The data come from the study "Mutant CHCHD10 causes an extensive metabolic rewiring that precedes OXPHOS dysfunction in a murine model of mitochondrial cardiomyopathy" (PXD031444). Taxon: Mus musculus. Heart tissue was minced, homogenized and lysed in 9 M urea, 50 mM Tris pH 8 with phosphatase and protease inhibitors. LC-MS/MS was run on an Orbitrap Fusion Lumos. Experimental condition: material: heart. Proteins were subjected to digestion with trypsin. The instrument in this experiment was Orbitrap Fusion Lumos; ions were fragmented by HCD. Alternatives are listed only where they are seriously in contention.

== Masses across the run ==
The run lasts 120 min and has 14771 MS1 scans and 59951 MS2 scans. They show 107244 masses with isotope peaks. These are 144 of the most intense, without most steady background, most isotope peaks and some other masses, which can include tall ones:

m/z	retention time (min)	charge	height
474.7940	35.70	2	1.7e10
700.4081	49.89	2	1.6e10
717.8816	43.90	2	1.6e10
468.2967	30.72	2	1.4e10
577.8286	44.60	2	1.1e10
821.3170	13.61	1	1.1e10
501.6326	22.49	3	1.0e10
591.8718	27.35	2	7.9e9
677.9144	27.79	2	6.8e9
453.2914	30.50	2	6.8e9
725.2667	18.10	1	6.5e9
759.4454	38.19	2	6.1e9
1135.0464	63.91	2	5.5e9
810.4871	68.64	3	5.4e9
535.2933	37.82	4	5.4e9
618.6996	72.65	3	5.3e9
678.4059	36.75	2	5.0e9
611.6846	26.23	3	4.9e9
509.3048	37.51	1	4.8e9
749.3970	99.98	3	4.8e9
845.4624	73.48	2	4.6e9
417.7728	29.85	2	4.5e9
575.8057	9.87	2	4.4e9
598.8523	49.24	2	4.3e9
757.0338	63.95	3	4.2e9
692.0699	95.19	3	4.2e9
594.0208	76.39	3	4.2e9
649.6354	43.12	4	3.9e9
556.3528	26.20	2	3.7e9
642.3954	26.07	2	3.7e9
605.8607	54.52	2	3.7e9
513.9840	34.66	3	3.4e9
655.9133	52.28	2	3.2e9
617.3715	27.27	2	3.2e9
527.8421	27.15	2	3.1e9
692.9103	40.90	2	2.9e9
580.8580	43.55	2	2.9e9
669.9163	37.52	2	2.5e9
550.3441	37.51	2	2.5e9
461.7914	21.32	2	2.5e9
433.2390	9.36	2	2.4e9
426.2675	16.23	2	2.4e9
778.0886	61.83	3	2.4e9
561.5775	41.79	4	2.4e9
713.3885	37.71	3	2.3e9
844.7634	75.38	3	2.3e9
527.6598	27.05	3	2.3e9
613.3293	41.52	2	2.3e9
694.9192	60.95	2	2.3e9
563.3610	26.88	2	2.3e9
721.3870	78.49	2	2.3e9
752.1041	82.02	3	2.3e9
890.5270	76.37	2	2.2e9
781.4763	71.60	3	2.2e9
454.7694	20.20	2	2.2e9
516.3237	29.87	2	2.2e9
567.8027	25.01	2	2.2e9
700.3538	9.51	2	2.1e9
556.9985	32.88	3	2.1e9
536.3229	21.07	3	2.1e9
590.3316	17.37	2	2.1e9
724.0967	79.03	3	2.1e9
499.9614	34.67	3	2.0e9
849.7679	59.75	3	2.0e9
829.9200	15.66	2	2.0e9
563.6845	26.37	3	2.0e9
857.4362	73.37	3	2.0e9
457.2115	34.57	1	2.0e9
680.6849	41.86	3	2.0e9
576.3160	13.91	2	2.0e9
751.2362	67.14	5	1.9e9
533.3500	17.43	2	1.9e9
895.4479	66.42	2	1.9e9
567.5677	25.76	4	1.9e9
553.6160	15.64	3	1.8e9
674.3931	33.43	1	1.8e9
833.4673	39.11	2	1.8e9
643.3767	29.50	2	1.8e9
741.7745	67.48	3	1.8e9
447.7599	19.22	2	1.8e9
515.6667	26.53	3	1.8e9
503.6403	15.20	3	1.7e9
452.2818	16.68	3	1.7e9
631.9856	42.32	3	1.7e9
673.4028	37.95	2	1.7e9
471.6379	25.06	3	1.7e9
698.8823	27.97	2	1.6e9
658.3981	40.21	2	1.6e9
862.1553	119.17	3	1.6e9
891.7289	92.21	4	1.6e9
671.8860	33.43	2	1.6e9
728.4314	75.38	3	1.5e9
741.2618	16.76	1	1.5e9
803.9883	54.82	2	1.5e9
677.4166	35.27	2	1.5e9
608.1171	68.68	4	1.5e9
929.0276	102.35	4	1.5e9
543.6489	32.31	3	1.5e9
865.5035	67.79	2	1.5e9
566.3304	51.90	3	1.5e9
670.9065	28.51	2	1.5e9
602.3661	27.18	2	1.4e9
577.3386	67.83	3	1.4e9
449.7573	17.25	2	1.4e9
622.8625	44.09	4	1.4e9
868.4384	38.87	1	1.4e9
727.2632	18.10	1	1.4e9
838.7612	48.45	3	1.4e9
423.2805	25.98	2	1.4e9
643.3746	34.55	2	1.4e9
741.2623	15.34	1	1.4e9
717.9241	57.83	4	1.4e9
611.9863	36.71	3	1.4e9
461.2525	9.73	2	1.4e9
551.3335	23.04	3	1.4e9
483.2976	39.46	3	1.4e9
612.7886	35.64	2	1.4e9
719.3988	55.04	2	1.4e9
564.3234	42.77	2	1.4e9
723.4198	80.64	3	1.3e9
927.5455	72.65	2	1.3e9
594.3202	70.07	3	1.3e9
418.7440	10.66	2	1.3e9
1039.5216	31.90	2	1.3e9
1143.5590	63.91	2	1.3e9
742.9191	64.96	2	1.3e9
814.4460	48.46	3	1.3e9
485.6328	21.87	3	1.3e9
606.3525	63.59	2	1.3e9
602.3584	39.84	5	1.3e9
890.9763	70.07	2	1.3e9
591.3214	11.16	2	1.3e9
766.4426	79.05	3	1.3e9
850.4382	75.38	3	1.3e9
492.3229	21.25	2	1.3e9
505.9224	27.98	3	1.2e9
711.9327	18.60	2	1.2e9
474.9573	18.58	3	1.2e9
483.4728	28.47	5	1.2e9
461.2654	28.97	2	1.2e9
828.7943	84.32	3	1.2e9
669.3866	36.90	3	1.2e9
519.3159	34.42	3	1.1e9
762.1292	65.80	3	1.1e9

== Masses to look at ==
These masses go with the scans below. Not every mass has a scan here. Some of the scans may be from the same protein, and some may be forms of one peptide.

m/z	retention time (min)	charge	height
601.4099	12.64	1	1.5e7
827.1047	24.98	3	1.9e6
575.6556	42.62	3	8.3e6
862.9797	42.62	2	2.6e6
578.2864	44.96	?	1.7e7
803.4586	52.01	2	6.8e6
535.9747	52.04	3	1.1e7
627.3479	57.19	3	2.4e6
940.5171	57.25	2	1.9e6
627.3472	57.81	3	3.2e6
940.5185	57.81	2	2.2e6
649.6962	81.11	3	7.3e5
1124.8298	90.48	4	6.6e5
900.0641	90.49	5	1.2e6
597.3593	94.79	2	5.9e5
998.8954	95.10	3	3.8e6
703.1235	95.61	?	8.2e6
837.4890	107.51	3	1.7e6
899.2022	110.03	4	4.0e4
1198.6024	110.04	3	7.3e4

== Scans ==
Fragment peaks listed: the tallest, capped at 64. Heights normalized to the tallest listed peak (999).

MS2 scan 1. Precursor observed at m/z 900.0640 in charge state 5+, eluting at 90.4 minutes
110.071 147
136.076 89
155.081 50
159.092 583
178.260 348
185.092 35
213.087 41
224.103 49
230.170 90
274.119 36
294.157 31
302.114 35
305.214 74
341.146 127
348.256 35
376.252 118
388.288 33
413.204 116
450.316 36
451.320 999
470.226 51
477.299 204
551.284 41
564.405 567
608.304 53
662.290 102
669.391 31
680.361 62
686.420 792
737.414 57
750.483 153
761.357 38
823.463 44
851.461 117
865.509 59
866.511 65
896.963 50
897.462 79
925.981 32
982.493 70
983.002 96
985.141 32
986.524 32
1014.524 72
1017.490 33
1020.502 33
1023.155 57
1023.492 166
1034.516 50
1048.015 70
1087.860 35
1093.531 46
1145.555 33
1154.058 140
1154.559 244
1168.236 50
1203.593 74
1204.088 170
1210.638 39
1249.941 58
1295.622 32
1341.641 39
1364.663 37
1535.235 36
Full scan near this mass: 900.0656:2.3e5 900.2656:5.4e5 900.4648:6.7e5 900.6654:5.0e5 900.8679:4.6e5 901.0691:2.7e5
Possible sequences:
#1 (+304.21)-ATPYNYPVPVRDDGNMPDVPSHPQDPLGPSLDWLK(+304.21): 99%
From: NADH dehydrogenase [ubiquinone] 1 alpha subcomplex subunit 3 (Ndufa3, Q9CQ91)
Matched peaks:
- H immonium, 110.071
- Y immonium, 136.076
- GP internal, 155.081
- W immonium, 159.092
- PS internal, 185.092
- PD internal, 213.087
- DW-CO internal, 274.119
- DW internal, 302.114
- tag ion, 305.214
- PQD internal, 341.146
- a1, 348.256
- b1, 376.252
- PSLD internal, 413.204
- y1, 451.320
- b2, 477.299
- PQDPL internal, 551.284
- y2, 564.405
- PQDPLG internal, 608.304
- PSHPQD internal, 662.290
- b4, 737.414
- y3, 750.483
- a5, 823.463
- b5, 851.461
- y4, 865.509
- y4 M+1, 866.511
- b13^2+, 896.963
- b13^2+ M+1, 897.462
- b15^2+, 982.493
- b15^2+ M+1, 983.002
- a6, 986.524
- b6, 1014.524
- b25^3+, 1023.155
- b25^3+ M+1, 1023.492
- b16^2+, 1048.015
- b18^2+, 1154.058
- b18^2+ M+1, 1154.559
- b19^2+, 1203.593
- b19^2+ M+1, 1204.088
- b8, 1210.638
- b21^2+, 1295.622

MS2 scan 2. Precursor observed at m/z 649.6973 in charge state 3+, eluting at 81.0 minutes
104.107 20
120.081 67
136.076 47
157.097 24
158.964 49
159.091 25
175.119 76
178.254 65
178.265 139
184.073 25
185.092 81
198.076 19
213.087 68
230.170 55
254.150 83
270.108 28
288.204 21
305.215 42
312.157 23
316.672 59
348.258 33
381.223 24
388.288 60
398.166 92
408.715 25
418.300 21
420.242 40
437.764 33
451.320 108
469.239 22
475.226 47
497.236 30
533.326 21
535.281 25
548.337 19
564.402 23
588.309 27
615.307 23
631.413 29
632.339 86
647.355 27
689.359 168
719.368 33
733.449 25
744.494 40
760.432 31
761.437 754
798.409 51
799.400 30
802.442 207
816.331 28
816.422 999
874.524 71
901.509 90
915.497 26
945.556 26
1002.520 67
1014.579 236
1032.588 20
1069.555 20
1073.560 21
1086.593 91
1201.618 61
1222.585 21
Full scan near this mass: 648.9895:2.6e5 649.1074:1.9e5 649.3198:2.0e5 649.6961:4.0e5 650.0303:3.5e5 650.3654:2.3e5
Possible sequences:
#1 (+304.21)-DLDLLASVPSPSSVSR: 99%
From: Stromal membrane-associated protein 2 (Smap2, Q7TN29)
Matched peaks:
- PS-CO internal, 157.097
- y1, 175.119
- PS internal, 185.092
- tag ion, 305.215
- y6^2+, 316.672
- y8^2+, 408.715
- b1, 420.242
- b2, 533.326
- y5, 535.281
- y6-NH3, 615.307
- y6, 632.339
- y7, 719.368
- b4, 761.437
- y8-H2O, 798.409
- y8-NH3, 799.400
- y8, 816.422
- b5, 874.524
- y9, 915.497
- b6, 945.556
- y10, 1002.520
- b7-H2O, 1014.579
- b7, 1032.588
- y11, 1073.560

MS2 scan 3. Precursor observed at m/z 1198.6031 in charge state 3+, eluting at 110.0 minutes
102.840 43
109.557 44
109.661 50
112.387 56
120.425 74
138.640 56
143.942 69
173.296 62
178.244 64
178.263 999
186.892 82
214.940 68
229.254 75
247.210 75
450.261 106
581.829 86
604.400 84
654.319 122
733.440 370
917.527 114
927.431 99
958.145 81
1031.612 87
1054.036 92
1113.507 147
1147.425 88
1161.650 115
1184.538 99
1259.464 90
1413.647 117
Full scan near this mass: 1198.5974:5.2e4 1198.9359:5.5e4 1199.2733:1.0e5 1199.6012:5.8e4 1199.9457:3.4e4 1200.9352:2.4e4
Possible sequences:
#1 (+304.21)-VSLEPSIMYNVTELNSVTQAGEC(+57.02)ISTFGSR: 90%
From: Trafficking protein particle complex subunit 13 (Trappc13, Q3TIR1)
Matched peaks:
- b3, 604.400
- y6, 654.319
- b4, 733.440
- b6, 917.527
- y8, 927.431
- y10, 1113.507
- b8, 1161.650
- y11, 1184.538
- y13, 1413.647

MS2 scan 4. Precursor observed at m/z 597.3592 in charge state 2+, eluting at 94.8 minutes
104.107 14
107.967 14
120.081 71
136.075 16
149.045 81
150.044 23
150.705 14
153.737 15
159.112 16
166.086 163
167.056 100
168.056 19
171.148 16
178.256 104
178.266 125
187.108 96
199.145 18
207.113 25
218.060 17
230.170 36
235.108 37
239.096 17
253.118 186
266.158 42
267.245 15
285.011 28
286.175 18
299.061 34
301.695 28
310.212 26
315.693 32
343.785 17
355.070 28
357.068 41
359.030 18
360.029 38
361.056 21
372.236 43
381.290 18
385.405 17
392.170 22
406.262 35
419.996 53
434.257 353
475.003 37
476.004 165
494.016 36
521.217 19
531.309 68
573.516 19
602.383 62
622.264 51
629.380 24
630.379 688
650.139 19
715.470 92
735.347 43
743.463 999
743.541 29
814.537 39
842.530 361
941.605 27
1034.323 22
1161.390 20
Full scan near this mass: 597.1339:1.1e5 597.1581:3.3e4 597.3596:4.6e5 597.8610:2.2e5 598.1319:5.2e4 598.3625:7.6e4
Possible sequences:
#1 (+304.21)-EPVLVVSF: 99%
From: NADH dehydrogenase [ubiquinone] 1 alpha subcomplex subunit 3 (Ndufa3, Q9CQ91)
Matched peaks:
- F immonium, 120.081
- VS-CO internal, 159.112
- y1, 166.086
- VV-CO internal, 171.148
- VS internal, 187.108
- VV internal, 199.145
- y2-H2O, 235.108
- y2, 253.118
- VVS internal, 286.175
- PVL internal, 310.212
- a1, 406.262
- b1, 434.257
- b2, 531.309
- a3, 602.383
- b3, 630.379
- a4, 715.470
- b4, 743.463
- a5, 814.537
- b5, 842.530
- b6, 941.605

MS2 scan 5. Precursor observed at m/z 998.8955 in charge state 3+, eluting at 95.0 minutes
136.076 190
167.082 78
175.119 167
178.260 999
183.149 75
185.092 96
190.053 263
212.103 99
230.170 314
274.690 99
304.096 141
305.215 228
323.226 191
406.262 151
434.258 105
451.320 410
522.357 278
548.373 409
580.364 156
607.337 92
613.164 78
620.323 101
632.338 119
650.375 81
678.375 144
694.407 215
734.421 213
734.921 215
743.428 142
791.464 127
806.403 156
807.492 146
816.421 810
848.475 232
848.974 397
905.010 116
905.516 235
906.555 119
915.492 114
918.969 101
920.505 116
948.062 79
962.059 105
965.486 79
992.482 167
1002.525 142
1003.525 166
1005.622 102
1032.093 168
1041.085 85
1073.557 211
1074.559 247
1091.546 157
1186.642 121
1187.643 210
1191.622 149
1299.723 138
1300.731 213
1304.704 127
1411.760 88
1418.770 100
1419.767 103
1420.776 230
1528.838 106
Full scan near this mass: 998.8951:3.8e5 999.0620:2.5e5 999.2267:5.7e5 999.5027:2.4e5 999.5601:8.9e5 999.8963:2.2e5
Relative to scan 2, this peptide measures about 1047.59 Da heavier. The peaks in common include that scan's y1, y6, y8, y9, y10 and y11.
Possible sequences:
#1 (+304.21)-TSNALEK(+304.21)DLDLLASVPSPSSVSR: 99%
From: Stromal membrane-associated protein 2 (Smap2, Q7TN29)
Matched peaks:
- y1, 175.119
- tag ion, 305.215
- b1, 406.262
- b3, 607.337
- y6, 632.338
- y13^2+, 650.375
- b4, 678.375
- b8^2+, 734.421
- b8^2+ M+1, 734.921
- b5, 791.464
- y8, 816.421
- b10^2+, 848.475
- b10^2+ M+1, 848.974
- b11^2+, 905.010
- b11^2+ M+1, 905.516
- y9, 915.492
- b6, 920.505
- y10, 1002.525
- y10 M+1, 1003.525
- b14-NH3^2+, 1032.093
- y11, 1073.557
- y11 M+1, 1074.559
- y12, 1186.642
- y13, 1299.723
- y13 M+1, 1300.731

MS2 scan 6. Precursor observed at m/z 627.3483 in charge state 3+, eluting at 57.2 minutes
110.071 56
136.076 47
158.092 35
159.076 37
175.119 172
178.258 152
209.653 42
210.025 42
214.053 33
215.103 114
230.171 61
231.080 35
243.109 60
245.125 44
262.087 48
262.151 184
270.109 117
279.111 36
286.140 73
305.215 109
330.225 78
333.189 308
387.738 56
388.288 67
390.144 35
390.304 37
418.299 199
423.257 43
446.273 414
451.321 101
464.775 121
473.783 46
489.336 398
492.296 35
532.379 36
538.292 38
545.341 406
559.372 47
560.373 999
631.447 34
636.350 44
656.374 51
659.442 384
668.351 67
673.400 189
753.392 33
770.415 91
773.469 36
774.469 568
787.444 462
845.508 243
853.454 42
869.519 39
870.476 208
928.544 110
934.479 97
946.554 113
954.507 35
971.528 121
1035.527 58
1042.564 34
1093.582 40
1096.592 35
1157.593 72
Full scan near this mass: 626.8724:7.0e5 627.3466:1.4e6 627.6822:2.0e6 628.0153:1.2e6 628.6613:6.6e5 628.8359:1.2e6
Possible sequences:
#1 (+304.21)-LAAVDATM(+15.99)NQVLASR: 99%
From: a variant or close relative of Protein disulfide-isomerase A6 (Pdia6, Q922R8)
Matched peaks:
- y1-NH3, 158.092
- AS internal, 159.076
- y1, 175.119
- VD internal, 215.103
- NQ internal, 243.109
- y2-NH3, 245.125
- M(+15.99)N internal, 262.087
- y2, 262.151
- AVD internal, 286.140
- tag ion, 305.215
- y3, 333.189
- M(+15.99)NQ internal, 390.144
- a1, 390.304
- b1, 418.299
- y4, 446.273
- b2, 489.336
- a3, 532.379
- y5, 545.341
- b3, 560.373
- a4, 631.447
- y6-NH3, 656.374
- b4, 659.442
- y6, 673.400
- y7-NH3, 770.415
- b5, 774.469
- y7, 787.444
- b6, 845.508
- y8-CH4SO, 870.476
- b7-H2O, 928.544
- y8, 934.479
- b7, 946.554
- y9-CH4SO, 971.528
- y9, 1035.527
- y10-CH4SO, 1042.564
- b8, 1093.582
- y11-CH4SO, 1157.593

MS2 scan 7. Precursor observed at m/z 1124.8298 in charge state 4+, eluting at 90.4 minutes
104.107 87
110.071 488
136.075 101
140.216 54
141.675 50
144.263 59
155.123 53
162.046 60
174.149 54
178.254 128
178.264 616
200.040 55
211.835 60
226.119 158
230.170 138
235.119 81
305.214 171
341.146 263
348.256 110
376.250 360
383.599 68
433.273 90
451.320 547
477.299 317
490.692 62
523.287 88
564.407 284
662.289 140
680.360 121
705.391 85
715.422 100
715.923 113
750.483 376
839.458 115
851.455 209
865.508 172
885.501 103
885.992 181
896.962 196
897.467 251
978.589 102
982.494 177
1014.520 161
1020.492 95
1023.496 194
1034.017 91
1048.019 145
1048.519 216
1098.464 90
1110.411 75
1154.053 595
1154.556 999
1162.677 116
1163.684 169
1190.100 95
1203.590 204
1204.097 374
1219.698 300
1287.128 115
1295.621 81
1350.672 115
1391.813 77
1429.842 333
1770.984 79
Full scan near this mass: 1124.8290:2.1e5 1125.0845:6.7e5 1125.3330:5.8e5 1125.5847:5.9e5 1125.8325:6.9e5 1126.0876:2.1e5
The same neutral mass as scan 1, at another charge and at about the same time. Shared peaks include that scan's b16^2+, b18^2+, b19^2+, b21^2+, y1, y2, y3 and y4.
Possible sequences:
#1 (+304.21)-ATPYNYPVPVRDDGNMPDVPSHPQDPLGPSLDWLK(+304.21): 99%
From: NADH dehydrogenase [ubiquinone] 1 alpha subcomplex subunit 3 (Ndufa3, Q9CQ91)
Matched peaks:
- H immonium, 110.071
- Y immonium, 136.075
- PQ internal, 226.119
- HP internal, 235.119
- tag ion, 305.214
- PQD internal, 341.146
- a1, 348.256
- b1, 376.250
- y1, 451.320
- b2, 477.299
- y2, 564.407
- PSHPQD internal, 662.289
- y10^2+, 715.422
- y10^2+ M+1, 715.923
- y3, 750.483
- b5, 851.455
- y4, 865.508
- b13^2+, 896.962
- b13^2+ M+1, 897.467
- y5, 978.589
- b15^2+, 982.494
- b6, 1014.520
- b16^2+, 1048.019
- b16^2+ M+1, 1048.519
- b18^2+, 1154.053
- b18^2+ M+1, 1154.556
- y7, 1162.677
- b19^2+, 1203.590
- b19^2+ M+1, 1204.097
- y8, 1219.698
- b21-NH3^2+, 1287.128
- b21^2+, 1295.621
- y10, 1429.842

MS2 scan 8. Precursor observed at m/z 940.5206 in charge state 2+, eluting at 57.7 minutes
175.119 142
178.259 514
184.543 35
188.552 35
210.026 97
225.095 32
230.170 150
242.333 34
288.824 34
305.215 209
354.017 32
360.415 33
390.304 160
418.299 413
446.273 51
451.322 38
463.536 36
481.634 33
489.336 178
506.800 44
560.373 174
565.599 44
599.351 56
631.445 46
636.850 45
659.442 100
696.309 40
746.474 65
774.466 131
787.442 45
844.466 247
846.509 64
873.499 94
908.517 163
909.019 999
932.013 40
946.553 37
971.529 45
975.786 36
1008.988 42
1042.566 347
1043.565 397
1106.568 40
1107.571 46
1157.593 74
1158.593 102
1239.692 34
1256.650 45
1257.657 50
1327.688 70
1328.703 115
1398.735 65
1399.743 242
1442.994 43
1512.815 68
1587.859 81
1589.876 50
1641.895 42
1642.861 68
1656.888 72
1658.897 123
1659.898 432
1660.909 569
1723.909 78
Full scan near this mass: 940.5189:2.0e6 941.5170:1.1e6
The same neutral mass as scan 6, in a different charge state. Shared peaks include that scan's b2, b3, b4, b5, b7, y1, y4 and y7.
Possible sequences:
#1 (+304.21)-LAAVDATM(+15.99)NQVLASR: 99%
From: a variant or close relative of Protein disulfide-isomerase A6 (Pdia6, Q922R8)
Matched peaks:
- y1, 175.119
- tag ion, 305.215
- a1, 390.304
- b1, 418.299
- y4, 446.273
- b2, 489.336
- b3, 560.373
- a4, 631.445
- b4, 659.442
- a5, 746.474
- b5, 774.466
- y7, 787.442
- parent-CH4SO^2+, 908.517
- b7, 946.553
- y9-CH4SO, 971.529
- y10-CH4SO, 1042.566
- y10-CH4SO M+1, 1043.565
- y10, 1106.568
- y10 M+1, 1107.571
- y11-CH4SO, 1157.593
- y11-CH4SO M+1, 1158.593
- y14-CH4SO, 1398.735

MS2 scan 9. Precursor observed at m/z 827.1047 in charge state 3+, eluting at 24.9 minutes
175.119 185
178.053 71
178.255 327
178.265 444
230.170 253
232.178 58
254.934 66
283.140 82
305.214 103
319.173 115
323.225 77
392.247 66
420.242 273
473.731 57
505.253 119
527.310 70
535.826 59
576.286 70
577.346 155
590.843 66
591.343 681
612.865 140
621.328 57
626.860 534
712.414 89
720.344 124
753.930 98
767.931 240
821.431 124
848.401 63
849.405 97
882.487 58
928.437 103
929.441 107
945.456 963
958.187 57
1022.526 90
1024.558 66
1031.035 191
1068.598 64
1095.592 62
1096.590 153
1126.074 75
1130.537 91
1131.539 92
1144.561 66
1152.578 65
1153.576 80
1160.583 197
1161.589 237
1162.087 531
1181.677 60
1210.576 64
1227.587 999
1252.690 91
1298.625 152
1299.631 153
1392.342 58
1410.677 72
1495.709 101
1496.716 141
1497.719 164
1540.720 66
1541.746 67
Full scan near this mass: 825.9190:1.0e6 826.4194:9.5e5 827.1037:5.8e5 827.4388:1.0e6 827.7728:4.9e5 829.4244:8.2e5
Possible sequences:
#1 (+304.21)-DSK(+304.21)NQAPGQPGASQWGSR: 99%
From: DAZ-associated protein 1 (Dazap1, Q9JII5)
Matched peaks:
- y1, 175.119
- PGQ internal, 283.140
- tag ion, 305.214
- y3, 319.173
- a1, 392.247
- b1, 420.242
- y4, 505.253
- b4^2+, 527.310
- b5^2+, 591.343
- b6^2+, 626.860
- y6, 720.344
- b9^2+, 767.931
- parent-NH3^3+, 821.431
- y8, 848.401
- y9, 945.456
- y11, 1130.537
- y11 M+1, 1131.539
- b5, 1181.677
- y12, 1227.587
- y13, 1298.625
- y13 M+1, 1299.631
- y15, 1540.720

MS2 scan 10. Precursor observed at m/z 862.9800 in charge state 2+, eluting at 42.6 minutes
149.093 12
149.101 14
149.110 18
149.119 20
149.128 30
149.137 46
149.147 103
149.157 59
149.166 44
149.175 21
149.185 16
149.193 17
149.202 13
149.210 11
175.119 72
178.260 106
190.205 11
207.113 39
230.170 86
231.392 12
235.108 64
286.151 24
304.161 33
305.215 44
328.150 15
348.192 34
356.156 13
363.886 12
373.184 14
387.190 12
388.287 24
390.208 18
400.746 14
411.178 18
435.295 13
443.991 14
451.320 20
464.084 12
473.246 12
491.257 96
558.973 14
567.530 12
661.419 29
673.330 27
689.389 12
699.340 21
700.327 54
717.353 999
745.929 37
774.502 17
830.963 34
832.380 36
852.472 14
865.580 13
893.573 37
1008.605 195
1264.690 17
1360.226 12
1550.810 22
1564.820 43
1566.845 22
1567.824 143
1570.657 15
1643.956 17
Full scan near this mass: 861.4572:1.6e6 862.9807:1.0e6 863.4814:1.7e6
Possible sequences:
#1 SFLLK(+304.21)DPETSQR: 99%
From: Serine hydroxymethyltransferase, mitochondrial (Shmt2, Q9CZN7)
Matched peaks:
- y1, 175.119
- a2, 207.113
- b2, 235.108
- y2-NH3, 286.151
- tag ion, 305.215
- PET internal, 328.150
- b3, 348.192
- y3-NH3, 373.184
- y3, 390.208
- y4-H2O, 473.246
- y4, 491.257
- LK(+304.21)D internal, 661.419
- y9^2+, 689.389
- y6-H2O, 699.340
- y6-NH3, 700.327
- y6, 717.353
- y10^2+, 745.929
- LLK(+304.21)D internal, 774.502
- y7, 832.380
- a5, 865.580
- b5, 893.573
- b6, 1008.605
- y8, 1264.690

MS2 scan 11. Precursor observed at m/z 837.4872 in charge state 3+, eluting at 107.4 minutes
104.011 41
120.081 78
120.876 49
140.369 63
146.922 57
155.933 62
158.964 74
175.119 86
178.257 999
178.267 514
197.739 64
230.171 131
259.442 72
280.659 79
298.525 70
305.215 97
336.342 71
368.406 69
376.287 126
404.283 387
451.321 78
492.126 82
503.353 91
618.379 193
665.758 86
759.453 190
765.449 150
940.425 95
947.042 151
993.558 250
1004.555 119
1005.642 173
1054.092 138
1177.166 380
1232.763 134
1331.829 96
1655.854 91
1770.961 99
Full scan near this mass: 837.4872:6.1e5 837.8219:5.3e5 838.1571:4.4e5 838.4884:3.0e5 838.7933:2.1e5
Possible sequences:
#1 (+304.21)-VVDFIDEGVNIGLEVK(+304.21)R: 99%
From: Serine hydroxymethyltransferase, mitochondrial (Shmt2, Q9CZN7)
Matched peaks:
- F immonium, 120.081
- y1, 175.119
- tag ion, 305.215
- a1, 376.287
- b1, 404.283
- b2, 503.353
- b3, 618.379
- y11^2+, 759.453
- b4, 765.449
- y14^2+, 947.042
- b6, 993.558
- y15^2+, 1004.555
- y6, 1005.642
- y16^2+, 1054.092
- y8, 1232.763
- y9, 1331.829

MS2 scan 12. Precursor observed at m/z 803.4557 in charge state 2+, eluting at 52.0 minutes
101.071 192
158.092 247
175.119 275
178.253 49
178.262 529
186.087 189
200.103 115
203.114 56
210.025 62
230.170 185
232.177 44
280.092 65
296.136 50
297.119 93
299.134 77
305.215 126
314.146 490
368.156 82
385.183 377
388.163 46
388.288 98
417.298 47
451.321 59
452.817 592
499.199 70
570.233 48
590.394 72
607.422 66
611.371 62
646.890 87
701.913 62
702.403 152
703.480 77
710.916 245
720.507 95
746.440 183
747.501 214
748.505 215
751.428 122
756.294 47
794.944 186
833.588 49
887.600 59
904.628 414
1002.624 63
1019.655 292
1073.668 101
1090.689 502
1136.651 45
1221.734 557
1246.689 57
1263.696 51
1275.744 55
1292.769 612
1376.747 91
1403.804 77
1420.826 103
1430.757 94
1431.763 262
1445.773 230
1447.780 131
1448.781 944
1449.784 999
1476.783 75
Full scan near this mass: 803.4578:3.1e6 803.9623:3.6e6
Possible sequences:
#1 NAQAMADALLK(+304.21)R: 99%
From: Serine hydroxymethyltransferase, mitochondrial (Shmt2, Q9CZN7)
Matched peaks:
- Q immonium, 101.071
- a2, 158.092
- y1, 175.119
- b2, 186.087
- AQ internal, 200.103
- b3-H2O, 296.136
- b3-NH3, 297.119
- tag ion, 305.215
- b3, 314.146
- b4-NH3, 368.156
- b4, 385.183
- b5-NH3, 499.199
- b6-NH3, 570.233
- y2-NH3, 590.394
- y2, 607.422
- y8^2+, 611.371
- y9^2+, 646.890
- y10-H2O^2+, 701.913
- y10-NH3^2+, 702.403
- y3-NH3, 703.480
- y10^2+, 710.916
- y3, 720.507
- y11^2+, 746.440
- b8-NH3, 756.294
- parent-NH3^2+, 794.944
- y4, 833.588
- y5-NH3, 887.600
- y5, 904.628
- y6-NH3, 1002.624
- y6, 1019.655
- y7-NH3, 1073.668
- y7, 1090.689
- y8, 1221.734
- y9-NH3, 1275.744
- y9, 1292.769
- y10-NH3, 1403.804
- y10, 1420.826

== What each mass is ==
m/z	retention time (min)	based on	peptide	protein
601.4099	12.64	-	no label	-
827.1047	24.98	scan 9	(+304.21)-DSK(+304.21)NQAPGQPGASQWGSR	Dazap1
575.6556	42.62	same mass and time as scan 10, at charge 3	SFLLK(+304.21)DPETSQR	Shmt2
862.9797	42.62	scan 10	SFLLK(+304.21)DPETSQR	Shmt2
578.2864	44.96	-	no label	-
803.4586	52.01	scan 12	NAQAMADALLK(+304.21)R	Shmt2
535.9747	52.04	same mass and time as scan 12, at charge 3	NAQAMADALLK(+304.21)R	Shmt2
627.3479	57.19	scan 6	(+304.21)-LAAVDATM(+15.99)NQVLASR	a variant or close relative of Pdia6
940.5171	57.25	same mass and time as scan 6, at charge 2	(+304.21)-LAAVDATM(+15.99)NQVLASR	a variant or close relative of Pdia6
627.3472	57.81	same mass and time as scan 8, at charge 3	(+304.21)-LAAVDATM(+15.99)NQVLASR	a variant or close relative of Pdia6
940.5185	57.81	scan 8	(+304.21)-LAAVDATM(+15.99)NQVLASR	a variant or close relative of Pdia6
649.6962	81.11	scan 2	(+304.21)-DLDLLASVPSPSSVSR	Smap2
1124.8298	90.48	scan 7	(+304.21)-ATPYNYPVPVRDDGNMPDVPSHPQDPLGPSLDWLK(+304.21)	Ndufa3
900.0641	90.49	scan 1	(+304.21)-ATPYNYPVPVRDDGNMPDVPSHPQDPLGPSLDWLK(+304.21)	Ndufa3
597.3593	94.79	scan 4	(+304.21)-EPVLVVSF	Ndufa3
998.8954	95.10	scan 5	(+304.21)-TSNALEK(+304.21)DLDLLASVPSPSSVSR	Smap2
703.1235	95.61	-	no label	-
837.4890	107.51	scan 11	(+304.21)-VVDFIDEGVNIGLEVK(+304.21)R	Shmt2
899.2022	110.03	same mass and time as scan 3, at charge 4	(+304.21)-VSLEPSIMYNVTELNSVTQAGEC(+57.02)ISTFGSR	Trappc13
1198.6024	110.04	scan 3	(+304.21)-VSLEPSIMYNVTELNSVTQAGEC(+57.02)ISTFGSR	Trappc13

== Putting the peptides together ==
- Scans 1, 4 and 7: 2 peptides of NADH dehydrogenase [ubiquinone] 1 alpha subcomplex subunit 3 (Ndufa3, Q9CQ91). These scans cover residues 16-23 and 48-82 of its 84 residues.
- Scans 2 and 5: 2 peptides of Stromal membrane-associated protein 2 (Smap2, Q7TN29). These scans cover residues 203-225 of its 428 residues.
- Scans 10, 11 and 12: 3 peptides of Serine hydroxymethyltransferase, mitochondrial (Shmt2, Q9CZN7). These scans cover residues 357-368, 444-460 and 470-481 of its 504 residues.